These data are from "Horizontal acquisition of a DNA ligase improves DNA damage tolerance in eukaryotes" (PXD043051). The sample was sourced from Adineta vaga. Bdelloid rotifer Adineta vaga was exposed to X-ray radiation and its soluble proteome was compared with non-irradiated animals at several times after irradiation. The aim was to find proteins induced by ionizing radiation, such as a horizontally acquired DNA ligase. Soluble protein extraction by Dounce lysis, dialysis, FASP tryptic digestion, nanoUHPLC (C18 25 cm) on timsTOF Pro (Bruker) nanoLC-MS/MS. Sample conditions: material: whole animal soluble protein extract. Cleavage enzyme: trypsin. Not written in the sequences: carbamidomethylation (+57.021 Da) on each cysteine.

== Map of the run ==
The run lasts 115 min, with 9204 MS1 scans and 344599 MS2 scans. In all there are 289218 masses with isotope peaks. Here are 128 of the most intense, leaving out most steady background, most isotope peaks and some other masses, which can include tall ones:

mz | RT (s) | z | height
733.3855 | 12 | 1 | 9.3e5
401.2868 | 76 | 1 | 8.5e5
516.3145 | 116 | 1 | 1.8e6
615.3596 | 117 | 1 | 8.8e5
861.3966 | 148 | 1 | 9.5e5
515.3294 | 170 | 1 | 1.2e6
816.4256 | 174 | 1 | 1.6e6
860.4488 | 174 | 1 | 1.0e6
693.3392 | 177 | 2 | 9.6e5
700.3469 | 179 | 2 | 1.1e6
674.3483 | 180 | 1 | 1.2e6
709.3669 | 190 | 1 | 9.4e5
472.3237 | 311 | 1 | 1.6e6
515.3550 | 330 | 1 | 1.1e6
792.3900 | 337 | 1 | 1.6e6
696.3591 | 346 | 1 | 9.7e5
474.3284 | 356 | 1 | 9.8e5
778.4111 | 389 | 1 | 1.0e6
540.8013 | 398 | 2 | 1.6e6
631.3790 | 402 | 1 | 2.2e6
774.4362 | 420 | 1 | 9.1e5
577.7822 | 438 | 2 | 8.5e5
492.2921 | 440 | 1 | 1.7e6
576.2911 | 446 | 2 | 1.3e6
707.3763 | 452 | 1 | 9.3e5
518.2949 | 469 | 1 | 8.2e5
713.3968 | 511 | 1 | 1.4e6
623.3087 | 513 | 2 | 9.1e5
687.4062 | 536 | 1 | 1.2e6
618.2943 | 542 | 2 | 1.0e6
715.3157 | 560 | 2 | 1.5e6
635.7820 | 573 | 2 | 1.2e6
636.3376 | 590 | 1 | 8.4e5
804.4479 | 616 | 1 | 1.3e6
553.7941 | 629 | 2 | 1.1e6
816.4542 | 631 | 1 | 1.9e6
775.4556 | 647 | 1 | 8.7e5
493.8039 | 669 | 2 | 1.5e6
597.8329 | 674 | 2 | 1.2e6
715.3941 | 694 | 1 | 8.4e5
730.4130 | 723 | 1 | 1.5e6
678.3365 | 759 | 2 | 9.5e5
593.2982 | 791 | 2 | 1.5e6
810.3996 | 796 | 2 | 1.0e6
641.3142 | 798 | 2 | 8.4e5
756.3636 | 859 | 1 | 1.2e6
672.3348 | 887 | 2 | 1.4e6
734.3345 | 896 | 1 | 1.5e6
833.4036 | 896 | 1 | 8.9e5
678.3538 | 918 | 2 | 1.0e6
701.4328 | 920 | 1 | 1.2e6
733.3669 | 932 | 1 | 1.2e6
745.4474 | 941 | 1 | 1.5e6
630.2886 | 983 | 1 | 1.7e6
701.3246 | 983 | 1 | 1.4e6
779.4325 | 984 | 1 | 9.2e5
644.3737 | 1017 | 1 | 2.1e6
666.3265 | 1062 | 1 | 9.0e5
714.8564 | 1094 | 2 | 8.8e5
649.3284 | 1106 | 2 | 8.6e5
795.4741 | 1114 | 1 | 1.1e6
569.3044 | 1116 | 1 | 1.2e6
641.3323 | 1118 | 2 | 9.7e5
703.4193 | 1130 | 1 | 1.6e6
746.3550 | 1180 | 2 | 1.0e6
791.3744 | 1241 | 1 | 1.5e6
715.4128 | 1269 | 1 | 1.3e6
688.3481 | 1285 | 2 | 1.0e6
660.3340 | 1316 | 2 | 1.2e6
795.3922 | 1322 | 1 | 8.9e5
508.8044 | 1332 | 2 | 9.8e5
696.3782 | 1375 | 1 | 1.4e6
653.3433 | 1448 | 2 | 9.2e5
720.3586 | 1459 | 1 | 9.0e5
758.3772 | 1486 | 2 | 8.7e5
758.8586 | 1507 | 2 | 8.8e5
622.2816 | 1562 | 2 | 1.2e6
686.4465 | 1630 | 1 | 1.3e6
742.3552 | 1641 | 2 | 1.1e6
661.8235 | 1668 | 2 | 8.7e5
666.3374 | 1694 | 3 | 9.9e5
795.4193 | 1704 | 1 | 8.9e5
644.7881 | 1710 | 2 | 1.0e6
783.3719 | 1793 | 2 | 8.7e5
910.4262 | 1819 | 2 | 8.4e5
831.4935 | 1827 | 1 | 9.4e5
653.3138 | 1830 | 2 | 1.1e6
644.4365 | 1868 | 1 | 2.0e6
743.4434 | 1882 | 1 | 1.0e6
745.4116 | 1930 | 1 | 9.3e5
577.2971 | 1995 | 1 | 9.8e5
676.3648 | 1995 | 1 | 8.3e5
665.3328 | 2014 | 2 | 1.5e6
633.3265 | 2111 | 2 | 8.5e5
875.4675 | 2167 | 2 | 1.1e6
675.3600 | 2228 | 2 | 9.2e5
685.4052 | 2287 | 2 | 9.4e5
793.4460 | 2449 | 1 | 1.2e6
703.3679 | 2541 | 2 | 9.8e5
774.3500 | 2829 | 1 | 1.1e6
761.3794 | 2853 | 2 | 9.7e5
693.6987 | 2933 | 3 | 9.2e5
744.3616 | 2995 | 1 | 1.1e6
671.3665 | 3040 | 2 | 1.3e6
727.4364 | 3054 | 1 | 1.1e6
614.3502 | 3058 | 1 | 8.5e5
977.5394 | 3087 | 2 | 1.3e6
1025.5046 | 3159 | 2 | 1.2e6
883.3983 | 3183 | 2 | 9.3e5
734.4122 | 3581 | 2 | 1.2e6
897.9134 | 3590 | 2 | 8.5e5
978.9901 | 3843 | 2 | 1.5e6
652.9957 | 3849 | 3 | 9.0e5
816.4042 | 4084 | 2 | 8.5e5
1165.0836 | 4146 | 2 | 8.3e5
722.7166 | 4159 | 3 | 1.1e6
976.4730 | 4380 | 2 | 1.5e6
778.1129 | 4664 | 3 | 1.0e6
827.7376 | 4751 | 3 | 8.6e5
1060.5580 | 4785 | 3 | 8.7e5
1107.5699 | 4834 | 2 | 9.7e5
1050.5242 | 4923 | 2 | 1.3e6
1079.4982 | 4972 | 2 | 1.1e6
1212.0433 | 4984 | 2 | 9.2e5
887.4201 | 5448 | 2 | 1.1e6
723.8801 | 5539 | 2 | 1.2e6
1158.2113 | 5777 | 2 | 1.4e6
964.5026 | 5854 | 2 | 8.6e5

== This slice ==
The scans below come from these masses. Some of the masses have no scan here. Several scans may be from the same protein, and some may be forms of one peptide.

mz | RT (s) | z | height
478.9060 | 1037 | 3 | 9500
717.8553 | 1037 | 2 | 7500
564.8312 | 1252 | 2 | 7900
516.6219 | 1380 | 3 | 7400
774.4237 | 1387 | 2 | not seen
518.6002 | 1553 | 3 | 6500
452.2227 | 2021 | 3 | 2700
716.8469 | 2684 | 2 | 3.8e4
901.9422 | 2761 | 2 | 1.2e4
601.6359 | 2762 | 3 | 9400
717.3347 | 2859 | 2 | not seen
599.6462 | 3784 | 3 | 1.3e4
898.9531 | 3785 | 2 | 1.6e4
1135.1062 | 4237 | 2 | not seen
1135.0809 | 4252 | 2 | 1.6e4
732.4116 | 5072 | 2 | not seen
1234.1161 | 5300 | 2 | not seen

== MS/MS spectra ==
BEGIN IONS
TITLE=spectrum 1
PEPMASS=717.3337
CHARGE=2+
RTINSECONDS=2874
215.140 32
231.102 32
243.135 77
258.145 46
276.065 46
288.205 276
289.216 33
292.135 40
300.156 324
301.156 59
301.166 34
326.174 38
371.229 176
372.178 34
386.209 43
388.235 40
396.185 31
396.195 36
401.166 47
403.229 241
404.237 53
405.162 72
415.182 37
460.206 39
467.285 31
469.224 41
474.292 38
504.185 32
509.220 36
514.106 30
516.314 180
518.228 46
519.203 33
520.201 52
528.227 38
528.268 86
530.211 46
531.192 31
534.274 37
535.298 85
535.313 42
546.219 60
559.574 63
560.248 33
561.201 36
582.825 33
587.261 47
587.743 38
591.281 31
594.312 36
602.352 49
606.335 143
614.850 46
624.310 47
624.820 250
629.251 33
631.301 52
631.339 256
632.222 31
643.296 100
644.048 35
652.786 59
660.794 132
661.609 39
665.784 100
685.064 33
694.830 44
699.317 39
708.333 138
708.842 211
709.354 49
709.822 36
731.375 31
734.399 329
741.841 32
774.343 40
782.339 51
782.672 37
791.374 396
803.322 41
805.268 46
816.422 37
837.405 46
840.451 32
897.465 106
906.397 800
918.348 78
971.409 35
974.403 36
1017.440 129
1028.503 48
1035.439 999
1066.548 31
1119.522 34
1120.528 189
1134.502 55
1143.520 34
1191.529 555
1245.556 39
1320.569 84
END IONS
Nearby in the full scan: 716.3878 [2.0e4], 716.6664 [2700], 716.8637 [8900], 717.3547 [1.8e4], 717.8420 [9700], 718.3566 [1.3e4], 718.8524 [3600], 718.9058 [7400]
Candidate: LEGVEN[Deamidated]CDIDIR
Assignment confidence: 0.99
From: Ig-like domain-containing protein (EDS130_LOCUS40038, A0A815Q749, Adineta ricciae)
Peak assignments: 215.140 is a2+; 243.135 is b2+; 276.065 is internal-N[Deamidated]C; 288.205 is y2+; 300.156 is b3+; 386.209 is y3-NH3+; 396.185 is y6++; 401.166 is internal-GVEN[Deamidated]; 403.229 is y3+; 415.182 is internal-EGVE; 509.220 is y8-H2O++; 516.314 is y4+; 518.228 is y8++; 528.268 is b5+; 587.261 is y10-H2O++; 631.339 is y5+; 643.296 is b6+; 660.794 is y11++; 708.333 is prec-H2O++; 774.343 is y6-NH3+; 791.374 is y6+; 803.322 is b7+; 906.397 is y7+; 918.348 is b8+; 1017.440 is y8-H2O+; 1035.439 is y8+; 1134.502 is y9+; 1191.529 is y10+; 1320.569 is y11+

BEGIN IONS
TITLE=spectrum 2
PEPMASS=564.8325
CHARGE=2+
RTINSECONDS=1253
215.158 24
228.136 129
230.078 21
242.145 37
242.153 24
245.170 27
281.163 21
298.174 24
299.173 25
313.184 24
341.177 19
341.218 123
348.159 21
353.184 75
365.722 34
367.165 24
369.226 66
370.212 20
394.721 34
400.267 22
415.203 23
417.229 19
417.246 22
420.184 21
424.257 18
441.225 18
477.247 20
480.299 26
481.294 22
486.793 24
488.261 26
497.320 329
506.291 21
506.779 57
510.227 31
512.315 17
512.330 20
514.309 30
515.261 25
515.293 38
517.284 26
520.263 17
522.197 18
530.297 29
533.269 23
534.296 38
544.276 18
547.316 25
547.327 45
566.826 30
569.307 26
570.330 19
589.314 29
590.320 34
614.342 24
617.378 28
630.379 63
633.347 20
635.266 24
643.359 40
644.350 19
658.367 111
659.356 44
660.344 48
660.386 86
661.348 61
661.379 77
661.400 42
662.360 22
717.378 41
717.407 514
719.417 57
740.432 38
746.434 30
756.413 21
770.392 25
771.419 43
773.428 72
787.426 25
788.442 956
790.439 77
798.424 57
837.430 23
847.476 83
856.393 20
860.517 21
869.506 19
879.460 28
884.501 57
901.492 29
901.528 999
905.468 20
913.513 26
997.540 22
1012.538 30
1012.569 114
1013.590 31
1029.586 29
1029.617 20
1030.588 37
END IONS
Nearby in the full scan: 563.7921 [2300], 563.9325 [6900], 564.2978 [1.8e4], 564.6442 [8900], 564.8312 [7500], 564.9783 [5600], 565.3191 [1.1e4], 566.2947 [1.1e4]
Candidate: VQIAGYPRPK
Assignment confidence: 0.98
From: Ig-like domain-containing protein (EDS130_LOCUS40038, A0A815Q749, Adineta ricciae)
Peak assignments: 228.136 is b2+; 242.153 is internal-QI; 341.218 is b3+; 370.212 is internal-QIAG; 394.721 is y7++; 400.267 is y3+; 480.299 is y4-NH3+; 497.320 is y4+; 506.779 is y9-NH3++; 515.293 is y9++; 643.359 is y5-NH3+; 660.386 is y5+; 717.407 is y6+; 771.419 is y7-NH3+; 788.442 is y7+; 884.501 is y8-NH3+; 901.528 is y8+; 1012.569 is y9-NH3+; 1029.586 is y9+

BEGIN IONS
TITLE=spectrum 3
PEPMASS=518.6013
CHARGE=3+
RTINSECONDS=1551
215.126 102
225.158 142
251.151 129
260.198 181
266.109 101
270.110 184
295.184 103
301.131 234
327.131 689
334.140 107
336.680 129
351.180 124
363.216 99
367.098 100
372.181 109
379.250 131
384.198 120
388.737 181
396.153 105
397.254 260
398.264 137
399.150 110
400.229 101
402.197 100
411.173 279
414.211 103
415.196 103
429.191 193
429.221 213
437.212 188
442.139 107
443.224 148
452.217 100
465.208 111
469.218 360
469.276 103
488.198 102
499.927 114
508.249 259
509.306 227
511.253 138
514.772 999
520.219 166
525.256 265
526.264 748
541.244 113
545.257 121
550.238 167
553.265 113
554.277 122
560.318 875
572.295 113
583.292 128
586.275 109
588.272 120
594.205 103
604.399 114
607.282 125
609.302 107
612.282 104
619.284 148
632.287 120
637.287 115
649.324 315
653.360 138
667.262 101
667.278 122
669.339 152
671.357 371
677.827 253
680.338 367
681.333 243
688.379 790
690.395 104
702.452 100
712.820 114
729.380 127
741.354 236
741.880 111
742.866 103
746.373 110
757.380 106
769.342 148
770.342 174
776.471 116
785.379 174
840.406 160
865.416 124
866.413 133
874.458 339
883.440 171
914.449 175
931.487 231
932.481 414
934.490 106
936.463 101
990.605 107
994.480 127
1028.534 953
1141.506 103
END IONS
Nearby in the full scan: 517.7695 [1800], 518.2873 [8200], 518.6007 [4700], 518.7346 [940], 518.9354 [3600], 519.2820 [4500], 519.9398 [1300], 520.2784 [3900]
Candidate: AKGPGDPGWQYHLK
Assignment confidence: 0.99
From: Ig-like domain-containing protein (EDS130_LOCUS40038, A0A815Q749, Adineta ricciae)
Peak assignments: 260.198 is y2+; 270.110 is internal-PGD; 327.131 is internal-GPGD; 397.254 is y3+; 414.211 is internal-YHL; 429.191 is internal-QYH; 429.221 is y6-NH3++; 469.218 is internal-PGWQ; 508.249 is b6-H2O+; 514.772 is y8++; 526.264 is b6+; 560.318 is y4+; 632.287 is internal-PGWQY; 649.324 is y11++; 671.357 is y5-NH3+; 677.827 is y12++; 680.338 is b8+; 688.379 is y5+; 741.880 is y13++; 769.342 is internal-PGWQYH; 866.413 is b9+; 874.458 is y6+; 914.449 is y7-NH3+; 931.487 is y7+; 994.480 is b10+; 1028.534 is y8+

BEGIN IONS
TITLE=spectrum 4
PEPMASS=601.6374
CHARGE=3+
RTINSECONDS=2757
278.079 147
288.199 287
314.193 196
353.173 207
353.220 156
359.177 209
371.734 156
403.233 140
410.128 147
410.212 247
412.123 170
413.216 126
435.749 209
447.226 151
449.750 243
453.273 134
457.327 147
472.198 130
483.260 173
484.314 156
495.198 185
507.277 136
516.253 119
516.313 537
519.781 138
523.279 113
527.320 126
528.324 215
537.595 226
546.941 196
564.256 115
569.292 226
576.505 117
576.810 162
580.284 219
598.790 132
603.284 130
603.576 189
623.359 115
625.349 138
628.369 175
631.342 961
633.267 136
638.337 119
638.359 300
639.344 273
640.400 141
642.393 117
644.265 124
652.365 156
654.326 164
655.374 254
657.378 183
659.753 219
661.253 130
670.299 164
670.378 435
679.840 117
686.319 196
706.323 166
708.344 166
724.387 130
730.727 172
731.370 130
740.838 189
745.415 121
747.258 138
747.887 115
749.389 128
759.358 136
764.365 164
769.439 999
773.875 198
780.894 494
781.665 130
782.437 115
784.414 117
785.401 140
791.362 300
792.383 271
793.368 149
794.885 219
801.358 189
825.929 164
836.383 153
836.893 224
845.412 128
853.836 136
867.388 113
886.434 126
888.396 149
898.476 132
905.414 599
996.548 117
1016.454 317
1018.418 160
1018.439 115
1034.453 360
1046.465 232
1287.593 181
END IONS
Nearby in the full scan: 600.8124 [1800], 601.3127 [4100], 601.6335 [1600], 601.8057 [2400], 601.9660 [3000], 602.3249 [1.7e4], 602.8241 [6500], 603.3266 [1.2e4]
Relative to scan 1, the neutral mass is about 369.24 Da heavier. Shared peaks include that scan's y2+, y3+, y4+, y5+ and y6+. Shifted by that mass, divided by the ion's charge: scan 1's b8+ to 1287.593 (b11+ here), y11++ to 845.412 (y14++ here).
Candidate: LEKLEGVENCDIDIR
Assignment confidence: 0.99
From: Ig-like domain-containing protein (EDS130_LOCUS40038, A0A815Q749, Adineta ricciae)
Peak assignments: 288.199 is y2+; 353.220 is b3-H2O+; 403.233 is y3+; 449.750 is b8++; 484.314 is b4+; 516.313 is y4+; 631.342 is y5+; 652.365 is b6-H2O+; 670.378 is b6+; 769.439 is b7+; 780.894 is y13++; 791.362 is y6+; 836.893 is y14-NH3++; 845.412 is y14++; 888.396 is y7-NH3+; 898.476 is b8+; 905.414 is y7+; 1016.454 is y8-H2O+; 1034.453 is y8+; 1287.593 is b11+

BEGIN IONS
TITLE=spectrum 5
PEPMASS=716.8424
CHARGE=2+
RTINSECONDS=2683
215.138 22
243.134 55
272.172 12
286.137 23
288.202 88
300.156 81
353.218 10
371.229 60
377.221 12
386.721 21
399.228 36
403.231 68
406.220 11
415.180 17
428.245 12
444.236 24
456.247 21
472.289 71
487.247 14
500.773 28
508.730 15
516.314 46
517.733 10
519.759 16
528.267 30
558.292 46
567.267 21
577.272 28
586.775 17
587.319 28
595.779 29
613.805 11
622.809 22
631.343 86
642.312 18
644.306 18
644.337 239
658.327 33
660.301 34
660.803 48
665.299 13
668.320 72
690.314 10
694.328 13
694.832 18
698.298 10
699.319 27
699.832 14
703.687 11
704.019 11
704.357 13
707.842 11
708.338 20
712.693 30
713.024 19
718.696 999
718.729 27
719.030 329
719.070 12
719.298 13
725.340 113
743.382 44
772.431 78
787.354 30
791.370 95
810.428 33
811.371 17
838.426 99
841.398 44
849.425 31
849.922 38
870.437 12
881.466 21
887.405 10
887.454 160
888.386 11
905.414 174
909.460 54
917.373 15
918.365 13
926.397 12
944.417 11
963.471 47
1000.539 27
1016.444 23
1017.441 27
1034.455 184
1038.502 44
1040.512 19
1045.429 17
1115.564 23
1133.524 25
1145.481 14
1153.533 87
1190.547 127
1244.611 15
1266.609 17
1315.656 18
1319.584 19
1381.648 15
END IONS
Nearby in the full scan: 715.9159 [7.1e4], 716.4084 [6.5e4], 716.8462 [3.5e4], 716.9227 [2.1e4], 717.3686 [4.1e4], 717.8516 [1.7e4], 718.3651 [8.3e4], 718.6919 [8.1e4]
Against scan 1, the neutral mass is about 0.98 Da lighter. Shared peaks include that scan's b2+, b3+, b5+, y2+, y3+, y4+, y5+ and y6+. Shifted by that mass, divided by the ion's charge: that scan's b6+ to 642.312, b8+ to 917.373, y7+ to 905.414, y8+ to 1034.455, y8++ to 517.733.
Candidate: LEGVENCDIDIR
Assignment confidence: 0.99
From: Ig-like domain-containing protein (EDS130_LOCUS40038, A0A815Q749, Adineta ricciae)
Peak assignments: 215.138 is a2+; 243.134 is b2+; 286.137 is internal-EGV; 288.202 is y2+; 300.156 is b3+; 371.229 is a4+; 399.228 is b4+; 403.231 is y3+; 415.180 is internal-EGVE; 508.730 is y8-H2O++; 516.314 is y4+; 517.733 is y8++; 528.267 is b5+; 567.267 is y9++; 586.775 is y10-H2O++; 595.779 is y10++; 631.343 is y5+; 642.312 is b6+; 660.301 is y11++; 660.803 is y11++ isotope; 707.842 is prec-H2O++; 708.338 is prec-NH3++; 791.370 is y6+; 887.405 is y7-H2O+; 888.386 is y7-NH3+; 905.414 is y7+; 917.373 is b8+; 1016.444 is y8-H2O+; 1017.441 is y8-NH3+; 1034.455 is y8+; 1133.524 is y9+; 1145.481 is b10+; 1190.547 is y10+; 1319.584 is y11+

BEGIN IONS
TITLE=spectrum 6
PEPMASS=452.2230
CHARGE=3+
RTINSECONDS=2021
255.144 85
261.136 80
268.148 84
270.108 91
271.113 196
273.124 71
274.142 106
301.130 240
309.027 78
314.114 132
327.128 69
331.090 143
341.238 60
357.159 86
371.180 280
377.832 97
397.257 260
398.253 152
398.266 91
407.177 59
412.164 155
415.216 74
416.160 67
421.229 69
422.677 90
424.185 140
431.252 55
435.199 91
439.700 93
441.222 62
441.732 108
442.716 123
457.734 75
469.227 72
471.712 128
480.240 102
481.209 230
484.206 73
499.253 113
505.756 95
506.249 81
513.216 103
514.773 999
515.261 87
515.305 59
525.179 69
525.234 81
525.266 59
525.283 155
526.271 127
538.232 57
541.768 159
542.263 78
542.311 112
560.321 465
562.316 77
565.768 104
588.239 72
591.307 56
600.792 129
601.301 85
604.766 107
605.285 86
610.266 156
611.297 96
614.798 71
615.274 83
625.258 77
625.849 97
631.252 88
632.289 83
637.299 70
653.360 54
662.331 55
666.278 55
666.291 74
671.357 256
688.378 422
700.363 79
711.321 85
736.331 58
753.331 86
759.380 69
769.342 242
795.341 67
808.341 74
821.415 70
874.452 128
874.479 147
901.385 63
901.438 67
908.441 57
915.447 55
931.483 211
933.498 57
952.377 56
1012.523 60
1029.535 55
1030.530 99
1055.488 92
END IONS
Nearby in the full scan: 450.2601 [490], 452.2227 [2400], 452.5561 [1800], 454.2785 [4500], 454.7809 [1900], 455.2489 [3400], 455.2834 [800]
Against scan 3, the neutral mass is about 199.13 Da lighter. The peaks in common include scan 3's y3+, y4+, y5+, y6+, y7+ and y8++. Moved by the same mass: scan 3's b6+ to 327.128 (b4+ here), b8+ to 481.209 (b6+ here), b10+ to 795.341 (b8+ here).
Candidate: GPGDPGWQYHLK
Assignment confidence: 0.99
From: Ig-like domain-containing protein (EDS130_LOCUS40038, A0A815Q749, Adineta ricciae)
Peak assignments: 270.108 is internal-PGD; 327.128 is b4+; 397.257 is y3+; 424.185 is b5+; 457.734 is y7-NH3++; 481.209 is b6+; 506.249 is y8-NH3++; 514.773 is y8++; 542.311 is y4-H2O+; 560.321 is y4+; 600.792 is y10++; 604.766 is b11++; 610.266 is internal-PGDPGW; 671.357 is y5-NH3+; 688.378 is y5+; 769.342 is internal-PGWQYH; 795.341 is b8+; 874.452 is y6+; 931.483 is y7+

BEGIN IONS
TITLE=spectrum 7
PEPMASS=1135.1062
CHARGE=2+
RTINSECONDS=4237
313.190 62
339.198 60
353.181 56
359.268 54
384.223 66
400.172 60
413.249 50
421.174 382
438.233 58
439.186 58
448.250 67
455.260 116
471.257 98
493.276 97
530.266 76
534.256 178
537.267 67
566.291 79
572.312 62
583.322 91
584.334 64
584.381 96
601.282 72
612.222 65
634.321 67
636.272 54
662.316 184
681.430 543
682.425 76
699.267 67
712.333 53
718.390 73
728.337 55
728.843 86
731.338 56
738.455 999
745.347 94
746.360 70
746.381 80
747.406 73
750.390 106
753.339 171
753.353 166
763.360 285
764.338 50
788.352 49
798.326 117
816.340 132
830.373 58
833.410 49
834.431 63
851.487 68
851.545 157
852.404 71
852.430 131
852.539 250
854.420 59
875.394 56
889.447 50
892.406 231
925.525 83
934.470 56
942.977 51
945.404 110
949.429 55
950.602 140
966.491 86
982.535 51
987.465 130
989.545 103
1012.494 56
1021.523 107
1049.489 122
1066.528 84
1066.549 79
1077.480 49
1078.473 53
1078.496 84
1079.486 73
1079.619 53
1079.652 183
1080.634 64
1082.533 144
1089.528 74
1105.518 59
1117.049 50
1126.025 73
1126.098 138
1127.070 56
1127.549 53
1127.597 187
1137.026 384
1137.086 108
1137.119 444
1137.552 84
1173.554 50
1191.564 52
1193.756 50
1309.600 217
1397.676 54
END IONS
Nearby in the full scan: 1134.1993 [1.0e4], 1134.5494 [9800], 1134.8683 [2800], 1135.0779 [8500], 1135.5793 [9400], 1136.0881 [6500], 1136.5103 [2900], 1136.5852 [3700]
Candidate: unassigned

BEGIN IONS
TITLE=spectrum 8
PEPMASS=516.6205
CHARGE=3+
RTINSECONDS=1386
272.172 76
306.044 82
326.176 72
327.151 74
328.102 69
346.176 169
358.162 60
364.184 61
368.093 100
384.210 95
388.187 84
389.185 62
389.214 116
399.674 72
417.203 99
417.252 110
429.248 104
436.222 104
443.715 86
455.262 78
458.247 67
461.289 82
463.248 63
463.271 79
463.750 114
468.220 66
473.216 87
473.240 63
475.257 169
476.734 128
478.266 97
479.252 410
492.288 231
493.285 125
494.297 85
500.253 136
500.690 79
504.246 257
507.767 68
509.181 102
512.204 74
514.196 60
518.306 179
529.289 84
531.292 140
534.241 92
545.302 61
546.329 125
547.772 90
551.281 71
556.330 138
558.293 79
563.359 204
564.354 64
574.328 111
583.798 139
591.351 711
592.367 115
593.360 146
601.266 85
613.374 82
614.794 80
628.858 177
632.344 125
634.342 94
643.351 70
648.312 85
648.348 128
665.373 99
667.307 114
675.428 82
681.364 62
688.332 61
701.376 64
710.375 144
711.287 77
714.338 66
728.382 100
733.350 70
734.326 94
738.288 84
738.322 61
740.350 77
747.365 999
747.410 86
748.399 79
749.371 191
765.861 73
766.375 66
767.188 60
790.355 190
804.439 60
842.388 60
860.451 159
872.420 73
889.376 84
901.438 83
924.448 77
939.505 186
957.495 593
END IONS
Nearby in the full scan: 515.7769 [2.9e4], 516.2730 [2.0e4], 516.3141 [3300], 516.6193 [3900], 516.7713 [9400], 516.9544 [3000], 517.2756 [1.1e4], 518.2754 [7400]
Candidate: KYSIVPIDKDGNAK
Assignment confidence: 0.99
From: Ig-like domain-containing protein (EDS130_LOCUS40038, A0A815Q749, Adineta ricciae)
Peak assignments: 389.214 is y4+; 475.257 is b4-NH3+; 479.252 is y9++; 492.288 is b4+; 504.246 is y5+; 563.359 is a5+; 574.328 is b5-NH3+; 591.351 is b5+; 628.858 is y12++; 632.344 is y6+; 701.376 is b13++; 710.375 is y13++; 747.365 is y7+; 860.451 is y8+; 939.505 is y9-H2O+; 957.495 is y9+

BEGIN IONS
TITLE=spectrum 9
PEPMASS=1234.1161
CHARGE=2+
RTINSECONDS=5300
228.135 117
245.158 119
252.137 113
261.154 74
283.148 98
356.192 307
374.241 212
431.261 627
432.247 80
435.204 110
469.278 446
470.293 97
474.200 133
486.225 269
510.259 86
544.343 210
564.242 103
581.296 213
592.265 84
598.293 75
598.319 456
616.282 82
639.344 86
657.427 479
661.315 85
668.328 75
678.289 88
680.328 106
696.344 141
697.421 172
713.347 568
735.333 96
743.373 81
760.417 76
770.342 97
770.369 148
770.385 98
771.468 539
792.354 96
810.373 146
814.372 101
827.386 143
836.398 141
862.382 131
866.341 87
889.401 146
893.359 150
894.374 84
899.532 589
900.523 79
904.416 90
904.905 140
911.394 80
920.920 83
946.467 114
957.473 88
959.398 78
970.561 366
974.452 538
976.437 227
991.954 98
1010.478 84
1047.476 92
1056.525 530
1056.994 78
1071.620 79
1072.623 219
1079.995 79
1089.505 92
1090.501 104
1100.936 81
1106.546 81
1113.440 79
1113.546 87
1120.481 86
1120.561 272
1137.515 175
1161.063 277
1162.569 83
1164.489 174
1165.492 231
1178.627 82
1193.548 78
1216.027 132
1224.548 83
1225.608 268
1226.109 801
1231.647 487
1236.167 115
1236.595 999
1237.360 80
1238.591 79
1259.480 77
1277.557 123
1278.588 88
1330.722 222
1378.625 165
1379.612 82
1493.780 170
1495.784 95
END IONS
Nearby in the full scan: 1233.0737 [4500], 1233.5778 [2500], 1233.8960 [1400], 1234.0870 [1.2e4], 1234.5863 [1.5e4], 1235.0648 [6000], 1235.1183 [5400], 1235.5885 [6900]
Candidate: NIQLEDGGFYVCTAQNP[Oxidation]LGQVK
Assignment confidence: 0.30
From: Ig-like domain-containing protein (EDS130_LOCUS40038, A0A815Q749, Adineta ricciae), if the peptide is right
Peak assignments: 228.135 is b2+; 356.192 is b3+; 374.241 is y3+; 431.261 is y4+; 469.278 is b4+; 544.343 is y5+; 581.296 is b5-NH3+; 598.319 is b5+; 713.347 is b6+; 770.369 is b7+; 810.373 is b8-NH3+; 827.386 is b8+; 946.467 is a9+; 974.452 is b9+; 1056.525 is y19++; 1120.481 is b10-NH3+; 1137.515 is b10+; 1236.595 is b11+; 1378.625 is b12-H2O+; 1379.612 is b12-NH3+

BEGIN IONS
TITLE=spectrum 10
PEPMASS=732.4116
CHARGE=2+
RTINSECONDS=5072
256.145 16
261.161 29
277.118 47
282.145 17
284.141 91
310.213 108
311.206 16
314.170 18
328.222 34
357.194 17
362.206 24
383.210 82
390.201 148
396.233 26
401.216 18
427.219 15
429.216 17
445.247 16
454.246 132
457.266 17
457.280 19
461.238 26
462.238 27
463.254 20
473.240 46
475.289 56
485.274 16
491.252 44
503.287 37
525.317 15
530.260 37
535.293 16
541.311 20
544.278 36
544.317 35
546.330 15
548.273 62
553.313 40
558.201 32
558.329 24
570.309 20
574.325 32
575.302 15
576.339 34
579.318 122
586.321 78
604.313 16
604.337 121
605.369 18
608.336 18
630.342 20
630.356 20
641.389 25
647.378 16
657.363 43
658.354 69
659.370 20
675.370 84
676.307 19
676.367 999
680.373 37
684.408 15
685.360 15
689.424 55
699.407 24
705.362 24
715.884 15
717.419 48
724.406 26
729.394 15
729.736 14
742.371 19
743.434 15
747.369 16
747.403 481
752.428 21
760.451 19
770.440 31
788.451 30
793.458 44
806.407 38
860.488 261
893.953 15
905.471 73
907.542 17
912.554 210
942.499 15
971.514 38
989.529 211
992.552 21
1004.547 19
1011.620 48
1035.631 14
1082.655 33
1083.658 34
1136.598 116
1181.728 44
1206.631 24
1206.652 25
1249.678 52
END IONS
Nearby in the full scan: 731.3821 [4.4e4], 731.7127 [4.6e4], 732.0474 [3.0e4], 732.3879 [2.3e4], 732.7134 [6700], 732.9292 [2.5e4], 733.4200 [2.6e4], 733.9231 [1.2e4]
Candidate: LTLFELAPPSFTK
Assignment confidence: 0.99
From: Ig-like domain-containing protein (EDS130_LOCUS40038, A0A815Q749, Adineta ricciae)
Peak assignments: 261.161 is internal-LF; 277.118 is internal-FE; 282.145 is internal-PPS; 310.213 is b3-H2O+; 314.170 is internal-ELA; 328.222 is b3+; 362.206 is internal-TLF; 390.201 is internal-LFE; 429.216 is internal-PPSF; 457.280 is b4-H2O+; 461.238 is internal-FELA; 475.289 is b4+; 491.252 is internal-TLFE; 503.287 is internal-LFEL; 530.260 is internal-PPSFT; 576.339 is a5+; 579.318 is y5+; 586.321 is b5-H2O+; 604.337 is b5+; 658.354 is y6-H2O+; 676.367 is y6+; 689.424 is a6+; 699.407 is b6-H2O+; 717.419 is b6+; 729.394 is y7-H2O+; 747.403 is y7+; 770.440 is b7-H2O+; 788.451 is b7+; 860.488 is y8+; 971.514 is y9-H2O+; 989.529 is y9+; 1136.598 is y10+; 1249.678 is y11+

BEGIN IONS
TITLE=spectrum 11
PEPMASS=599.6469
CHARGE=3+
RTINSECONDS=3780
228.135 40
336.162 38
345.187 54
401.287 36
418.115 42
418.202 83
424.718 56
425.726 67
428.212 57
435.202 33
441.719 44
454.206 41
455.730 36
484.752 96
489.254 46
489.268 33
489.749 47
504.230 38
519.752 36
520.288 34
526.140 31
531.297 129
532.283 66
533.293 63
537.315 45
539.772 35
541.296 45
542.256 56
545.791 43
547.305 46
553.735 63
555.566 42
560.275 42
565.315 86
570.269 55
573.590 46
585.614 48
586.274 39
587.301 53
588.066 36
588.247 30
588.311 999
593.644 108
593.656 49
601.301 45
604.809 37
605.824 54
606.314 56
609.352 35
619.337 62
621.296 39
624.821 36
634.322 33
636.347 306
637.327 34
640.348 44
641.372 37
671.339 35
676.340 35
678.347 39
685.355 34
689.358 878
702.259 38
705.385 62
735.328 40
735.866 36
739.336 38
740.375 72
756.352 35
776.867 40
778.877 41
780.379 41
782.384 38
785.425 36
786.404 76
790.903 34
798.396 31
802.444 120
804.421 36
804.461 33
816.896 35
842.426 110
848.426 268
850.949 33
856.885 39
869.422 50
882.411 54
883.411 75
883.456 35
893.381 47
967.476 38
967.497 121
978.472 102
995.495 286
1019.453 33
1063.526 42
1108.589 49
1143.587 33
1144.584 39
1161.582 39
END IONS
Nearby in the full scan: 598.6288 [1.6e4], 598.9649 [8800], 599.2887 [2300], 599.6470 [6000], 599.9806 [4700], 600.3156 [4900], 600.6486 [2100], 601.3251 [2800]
Candidate: LNVTHAPDFLTGLQDR
Assignment confidence: 0.99
From: Ig-like domain-containing protein (EDS130_LOCUS40038, A0A815Q749, Adineta ricciae)
Peak assignments: 228.135 is b2+; 345.187 is y6++; 418.202 is y3+; 424.718 is b8++; 489.254 is b9-H2O++; 531.297 is y4+; 537.315 is a5+; 545.791 is b10-H2O++; 547.305 is b5-H2O+; 565.315 is b5+; 588.311 is y5+; 593.644 is prec-H2O+++; 624.821 is b12-H2O++; 636.347 is b6+; 671.339 is y6-H2O+; 676.340 is y12-H2O++; 685.355 is y12++; 689.358 is y6+; 735.866 is y13++; 785.425 is y7-NH3+; 802.444 is y7+; 842.426 is y15++; 848.426 is b8+; 967.497 is a9+; 978.472 is b9-NH3+; 995.495 is b9+; 1108.589 is b10+; 1143.587 is y10-H2O+; 1144.584 is y10-NH3+; 1161.582 is y10+

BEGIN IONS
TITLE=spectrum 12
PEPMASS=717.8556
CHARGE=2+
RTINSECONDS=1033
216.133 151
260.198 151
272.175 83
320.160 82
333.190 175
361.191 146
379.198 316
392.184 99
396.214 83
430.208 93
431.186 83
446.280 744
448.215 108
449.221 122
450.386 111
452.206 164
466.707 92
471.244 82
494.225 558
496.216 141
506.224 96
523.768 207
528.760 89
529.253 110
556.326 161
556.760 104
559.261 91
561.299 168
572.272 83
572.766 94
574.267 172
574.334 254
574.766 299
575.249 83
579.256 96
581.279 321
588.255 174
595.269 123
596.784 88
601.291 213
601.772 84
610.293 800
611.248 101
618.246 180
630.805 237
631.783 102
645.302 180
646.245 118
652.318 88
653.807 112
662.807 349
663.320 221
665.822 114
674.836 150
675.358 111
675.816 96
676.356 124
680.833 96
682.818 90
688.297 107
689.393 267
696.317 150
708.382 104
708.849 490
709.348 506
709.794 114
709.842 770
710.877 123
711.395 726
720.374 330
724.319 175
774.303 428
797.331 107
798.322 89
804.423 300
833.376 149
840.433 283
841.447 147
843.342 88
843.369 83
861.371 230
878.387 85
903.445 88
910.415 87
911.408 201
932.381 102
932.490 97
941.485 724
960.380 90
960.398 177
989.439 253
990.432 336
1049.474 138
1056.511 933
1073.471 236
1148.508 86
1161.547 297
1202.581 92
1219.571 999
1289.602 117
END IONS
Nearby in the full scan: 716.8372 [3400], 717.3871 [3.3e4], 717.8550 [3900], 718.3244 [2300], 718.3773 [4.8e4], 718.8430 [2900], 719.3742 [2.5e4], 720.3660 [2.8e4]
Candidate: SKYDTEHQWIK
Assignment confidence: 0.99
From: Ig-like domain-containing protein (EDS130_LOCUS40038, A0A815Q749, Adineta ricciae)
Peak assignments: 216.133 is b2+; 260.198 is y2+; 361.191 is b3-H2O+; 379.198 is b3+; 431.186 is b7++; 446.280 is y3+; 452.206 is internal-HQW; 471.244 is y7++; 494.225 is b4+; 496.216 is internal-TEHQ; 528.760 is y8++; 556.326 is y4-H2O+; 574.334 is y4+; 579.256 is b9-H2O++; 588.255 is b9++; 595.269 is b5+; 601.291 is y9-H2O++; 601.772 is y9-NH3++; 610.293 is y9++; 665.822 is y10-NH3++; 696.317 is a6+; 708.849 is prec-H2O++; 709.348 is prec-NH3++; 711.395 is y5+; 724.319 is b6+; 833.376 is a7+; 840.433 is y6+; 843.369 is b7-H2O+; 861.371 is b7+; 941.485 is y7+; 989.439 is b8+; 1056.511 is y8+; 1219.571 is y9+

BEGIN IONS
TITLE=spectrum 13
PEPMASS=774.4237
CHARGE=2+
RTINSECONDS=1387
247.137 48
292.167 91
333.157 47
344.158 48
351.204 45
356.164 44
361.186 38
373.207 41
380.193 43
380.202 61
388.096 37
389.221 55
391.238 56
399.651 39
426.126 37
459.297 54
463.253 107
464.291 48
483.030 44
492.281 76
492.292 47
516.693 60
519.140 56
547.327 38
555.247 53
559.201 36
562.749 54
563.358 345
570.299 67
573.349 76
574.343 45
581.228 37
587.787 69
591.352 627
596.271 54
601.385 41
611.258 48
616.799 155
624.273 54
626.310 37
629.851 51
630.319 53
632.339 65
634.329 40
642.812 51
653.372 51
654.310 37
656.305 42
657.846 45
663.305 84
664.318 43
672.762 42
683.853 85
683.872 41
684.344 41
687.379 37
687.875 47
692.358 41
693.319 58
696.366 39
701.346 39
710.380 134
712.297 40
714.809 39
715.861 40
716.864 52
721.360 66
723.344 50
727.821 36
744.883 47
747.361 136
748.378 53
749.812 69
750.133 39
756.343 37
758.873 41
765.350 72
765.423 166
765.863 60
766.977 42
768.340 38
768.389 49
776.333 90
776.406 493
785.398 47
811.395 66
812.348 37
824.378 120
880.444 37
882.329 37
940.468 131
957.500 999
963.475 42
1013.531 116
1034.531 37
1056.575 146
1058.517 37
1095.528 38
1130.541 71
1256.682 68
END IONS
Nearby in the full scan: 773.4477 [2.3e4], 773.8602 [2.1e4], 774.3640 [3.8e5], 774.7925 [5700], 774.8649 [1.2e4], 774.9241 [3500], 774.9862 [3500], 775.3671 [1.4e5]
The same neutral mass as scan 8, at another charge and at about the same time. Shared peaks include that scan's b4+, b5+, y4+, y6+, y7+, y9+ and y13++.
Candidate: KYSIVPIDKDGNAK
Assignment confidence: 0.98
From: Ig-like domain-containing protein (EDS130_LOCUS40038, A0A815Q749, Adineta ricciae)
Peak assignments: 292.167 is b2+; 351.204 is a3+; 361.186 is b3-H2O+; 389.221 is y4+; 464.291 is a4+; 492.281 is b4+; 563.358 is a5+; 573.349 is b5-H2O+; 591.352 is b5+; 632.339 is y6+; 692.358 is b13-H2O++; 710.380 is y13++; 747.361 is y7+; 765.423 is prec-H2O++; 940.468 is y9-NH3+; 957.500 is y9+; 1056.575 is y10+; 1256.682 is y12+

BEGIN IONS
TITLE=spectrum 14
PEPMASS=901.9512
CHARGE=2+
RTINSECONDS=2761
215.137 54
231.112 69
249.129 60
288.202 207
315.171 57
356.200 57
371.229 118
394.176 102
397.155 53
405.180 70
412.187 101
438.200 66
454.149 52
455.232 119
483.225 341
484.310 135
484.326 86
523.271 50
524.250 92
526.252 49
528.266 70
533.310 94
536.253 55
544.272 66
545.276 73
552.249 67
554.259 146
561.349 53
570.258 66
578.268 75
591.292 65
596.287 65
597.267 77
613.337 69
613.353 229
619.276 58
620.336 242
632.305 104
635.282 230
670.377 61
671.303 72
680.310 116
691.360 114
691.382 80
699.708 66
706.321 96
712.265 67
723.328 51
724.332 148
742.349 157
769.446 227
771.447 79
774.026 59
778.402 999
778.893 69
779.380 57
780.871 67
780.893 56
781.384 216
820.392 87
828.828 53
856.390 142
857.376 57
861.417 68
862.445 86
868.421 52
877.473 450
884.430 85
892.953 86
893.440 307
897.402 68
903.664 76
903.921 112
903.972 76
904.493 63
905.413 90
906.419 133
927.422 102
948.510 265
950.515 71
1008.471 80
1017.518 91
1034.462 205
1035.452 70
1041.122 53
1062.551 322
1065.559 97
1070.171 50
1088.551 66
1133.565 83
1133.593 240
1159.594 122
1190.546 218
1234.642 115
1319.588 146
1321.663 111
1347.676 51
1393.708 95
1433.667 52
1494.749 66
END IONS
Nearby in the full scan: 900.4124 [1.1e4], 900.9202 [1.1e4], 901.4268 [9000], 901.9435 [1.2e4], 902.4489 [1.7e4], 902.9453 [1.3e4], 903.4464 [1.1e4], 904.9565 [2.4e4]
Same neutral mass as scan 4, at another charge and at about the same time. The peaks in common include that scan's b4+, b6+, b7+, y2+, y7+, y8+ and y13++.
Candidate: LEKLEGVENCDIDIR
Assignment confidence: 0.99
From: Ig-like domain-containing protein (EDS130_LOCUS40038, A0A815Q749, Adineta ricciae)
Peak assignments: 215.137 is a2+; 288.202 is y2+; 371.229 is b3+; 484.310 is b4+; 578.268 is b10-NH3++; 613.353 is b5+; 670.377 is b6+; 769.446 is b7+; 780.893 is y13++; 892.953 is prec-H2O++; 893.440 is prec-NH3++; 905.413 is y7+; 1034.462 is y8+; 1190.546 is y10+; 1319.588 is y11+
Probable co-eluting peptide: FTYASTANAVSASSGITR/2 at m/z 902.45, with 412.187 is b3+; 483.225 is b4+; 570.258 is b5+; 620.336 is y6+; 671.303 is b6+; 778.402 is y8+; 877.473 is y9+; 927.422 is b9+; 948.510 is y10+; 1062.551 is y11+; 1133.593 is y12+; 1234.642 is y13+; 1321.663 is y14+

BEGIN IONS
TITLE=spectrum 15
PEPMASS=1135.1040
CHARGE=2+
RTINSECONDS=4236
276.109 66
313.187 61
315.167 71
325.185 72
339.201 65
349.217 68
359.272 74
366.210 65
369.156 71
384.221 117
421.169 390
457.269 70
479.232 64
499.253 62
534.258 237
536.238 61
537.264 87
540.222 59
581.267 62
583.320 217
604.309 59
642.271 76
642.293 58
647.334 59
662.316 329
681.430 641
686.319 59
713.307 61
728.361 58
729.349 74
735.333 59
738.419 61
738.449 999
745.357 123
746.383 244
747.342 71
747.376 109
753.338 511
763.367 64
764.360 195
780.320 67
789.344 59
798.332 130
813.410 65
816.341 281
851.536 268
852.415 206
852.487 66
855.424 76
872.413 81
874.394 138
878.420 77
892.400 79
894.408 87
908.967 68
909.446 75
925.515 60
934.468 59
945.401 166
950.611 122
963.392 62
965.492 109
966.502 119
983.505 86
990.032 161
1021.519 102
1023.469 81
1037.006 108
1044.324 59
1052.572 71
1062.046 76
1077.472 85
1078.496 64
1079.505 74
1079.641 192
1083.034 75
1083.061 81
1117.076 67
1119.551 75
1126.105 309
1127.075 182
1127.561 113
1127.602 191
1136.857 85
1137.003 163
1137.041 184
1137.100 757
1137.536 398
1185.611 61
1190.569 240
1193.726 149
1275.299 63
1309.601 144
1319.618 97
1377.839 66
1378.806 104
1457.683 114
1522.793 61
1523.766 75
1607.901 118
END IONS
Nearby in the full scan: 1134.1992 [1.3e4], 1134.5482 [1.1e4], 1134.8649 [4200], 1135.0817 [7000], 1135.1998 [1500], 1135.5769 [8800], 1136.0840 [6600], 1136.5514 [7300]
Candidate: no peptide assigned

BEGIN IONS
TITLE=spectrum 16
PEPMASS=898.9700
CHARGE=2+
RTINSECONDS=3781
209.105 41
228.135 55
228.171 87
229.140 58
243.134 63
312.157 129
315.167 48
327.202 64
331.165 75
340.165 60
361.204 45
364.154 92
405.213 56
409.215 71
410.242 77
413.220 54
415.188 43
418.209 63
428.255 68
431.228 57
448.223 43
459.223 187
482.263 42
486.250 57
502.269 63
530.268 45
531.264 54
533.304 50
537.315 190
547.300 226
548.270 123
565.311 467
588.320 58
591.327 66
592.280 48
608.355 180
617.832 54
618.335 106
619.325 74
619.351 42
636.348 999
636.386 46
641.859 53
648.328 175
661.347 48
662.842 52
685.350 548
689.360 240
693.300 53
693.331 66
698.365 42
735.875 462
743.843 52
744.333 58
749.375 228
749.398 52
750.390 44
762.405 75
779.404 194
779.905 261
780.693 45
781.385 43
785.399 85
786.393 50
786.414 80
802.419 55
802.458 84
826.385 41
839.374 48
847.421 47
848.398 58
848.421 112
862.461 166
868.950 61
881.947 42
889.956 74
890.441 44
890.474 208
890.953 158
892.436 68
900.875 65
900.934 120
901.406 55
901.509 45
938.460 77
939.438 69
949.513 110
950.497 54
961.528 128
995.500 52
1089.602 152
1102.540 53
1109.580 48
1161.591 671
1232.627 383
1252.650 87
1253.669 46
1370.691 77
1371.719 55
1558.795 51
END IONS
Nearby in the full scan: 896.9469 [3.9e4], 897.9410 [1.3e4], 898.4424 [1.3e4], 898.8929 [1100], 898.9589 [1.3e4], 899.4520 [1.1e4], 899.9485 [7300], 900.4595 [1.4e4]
The same neutral mass as scan 11, at another charge and at about the same time. Recurring here: that scan's b8+, b9+, y3+, y5+, y6+, y10+, y12++ and y13++.
Candidate: LNVTHAPDFLTGLQDR
Assignment confidence: 0.99
From: Ig-like domain-containing protein (EDS130_LOCUS40038, A0A815Q749, Adineta ricciae)
Peak assignments: 209.105 is internal-HA; 228.135 is b2+; 315.167 is internal-NVT; 327.202 is b3+; 410.242 is b4-H2O+; 418.209 is y3+; 428.255 is b4+; 537.315 is a5+; 547.300 is b5-H2O+; 565.311 is b5+; 588.320 is y5+; 608.355 is a6+; 618.335 is b6-H2O+; 619.325 is b6-NH3+; 636.348 is b6+; 685.350 is y12++; 689.360 is y6+; 735.875 is y13++; 785.399 is y14++; 848.421 is b8+; 889.956 is prec-H2O++; 949.513 is y8+; 995.500 is b9+; 1161.591 is y10+; 1232.627 is y11+

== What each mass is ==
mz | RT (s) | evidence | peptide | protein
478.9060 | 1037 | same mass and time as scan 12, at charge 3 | SKYDTEHQWIK | Ig-like domain-containing protein (A0A815Q749)
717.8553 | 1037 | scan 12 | SKYDTEHQWIK | Ig-like domain-containing protein (A0A815Q749)
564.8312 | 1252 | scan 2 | VQIAGYPRPK | Ig-like domain-containing protein (A0A815Q749)
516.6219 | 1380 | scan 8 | KYSIVPIDKDGNAK | Ig-like domain-containing protein (A0A815Q749)
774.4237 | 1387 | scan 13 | KYSIVPIDKDGNAK | Ig-like domain-containing protein (A0A815Q749)
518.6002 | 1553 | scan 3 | AKGPGDPGWQYHLK | Ig-like domain-containing protein (A0A815Q749)
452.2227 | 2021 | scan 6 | GPGDPGWQYHLK | Ig-like domain-containing protein (A0A815Q749)
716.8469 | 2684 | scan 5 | LEGVENCDIDIR | Ig-like domain-containing protein (A0A815Q749)
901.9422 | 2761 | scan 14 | LEKLEGVENCDIDIR | Ig-like domain-containing protein (A0A815Q749)
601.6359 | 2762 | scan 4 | LEKLEGVENCDIDIR | Ig-like domain-containing protein (A0A815Q749)
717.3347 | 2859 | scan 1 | LEGVEN[Deamidated]CDIDIR | Ig-like domain-containing protein (A0A815Q749)
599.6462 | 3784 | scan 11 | LNVTHAPDFLTGLQDR | Ig-like domain-containing protein (A0A815Q749)
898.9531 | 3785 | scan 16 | LNVTHAPDFLTGLQDR | Ig-like domain-containing protein (A0A815Q749)
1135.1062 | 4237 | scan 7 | unlabelled | -
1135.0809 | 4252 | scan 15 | unlabelled | -
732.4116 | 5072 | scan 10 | LTLFELAPPSFTK | Ig-like domain-containing protein (A0A815Q749)
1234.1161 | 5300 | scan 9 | NIQLEDGGFYVCTAQNP[Oxidation]LGQVK (only a guess) | Ig-like domain-containing protein (A0A815Q749), if the peptide is right

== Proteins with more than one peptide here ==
- Scans 1, 2, 3, 4, 5, 6, 8, 10, 11, 12, 13, 14 and 16: 9 peptides of Ig-like domain-containing protein (EDS130_LOCUS40038, A0A815Q749, Adineta ricciae). These scans cover residues 1464-1474, 2021-2045, 2103-2115, 2340-2353, 3075-3090 and 3127-3140 of its 18656 residues. Scan 9 may belong here too.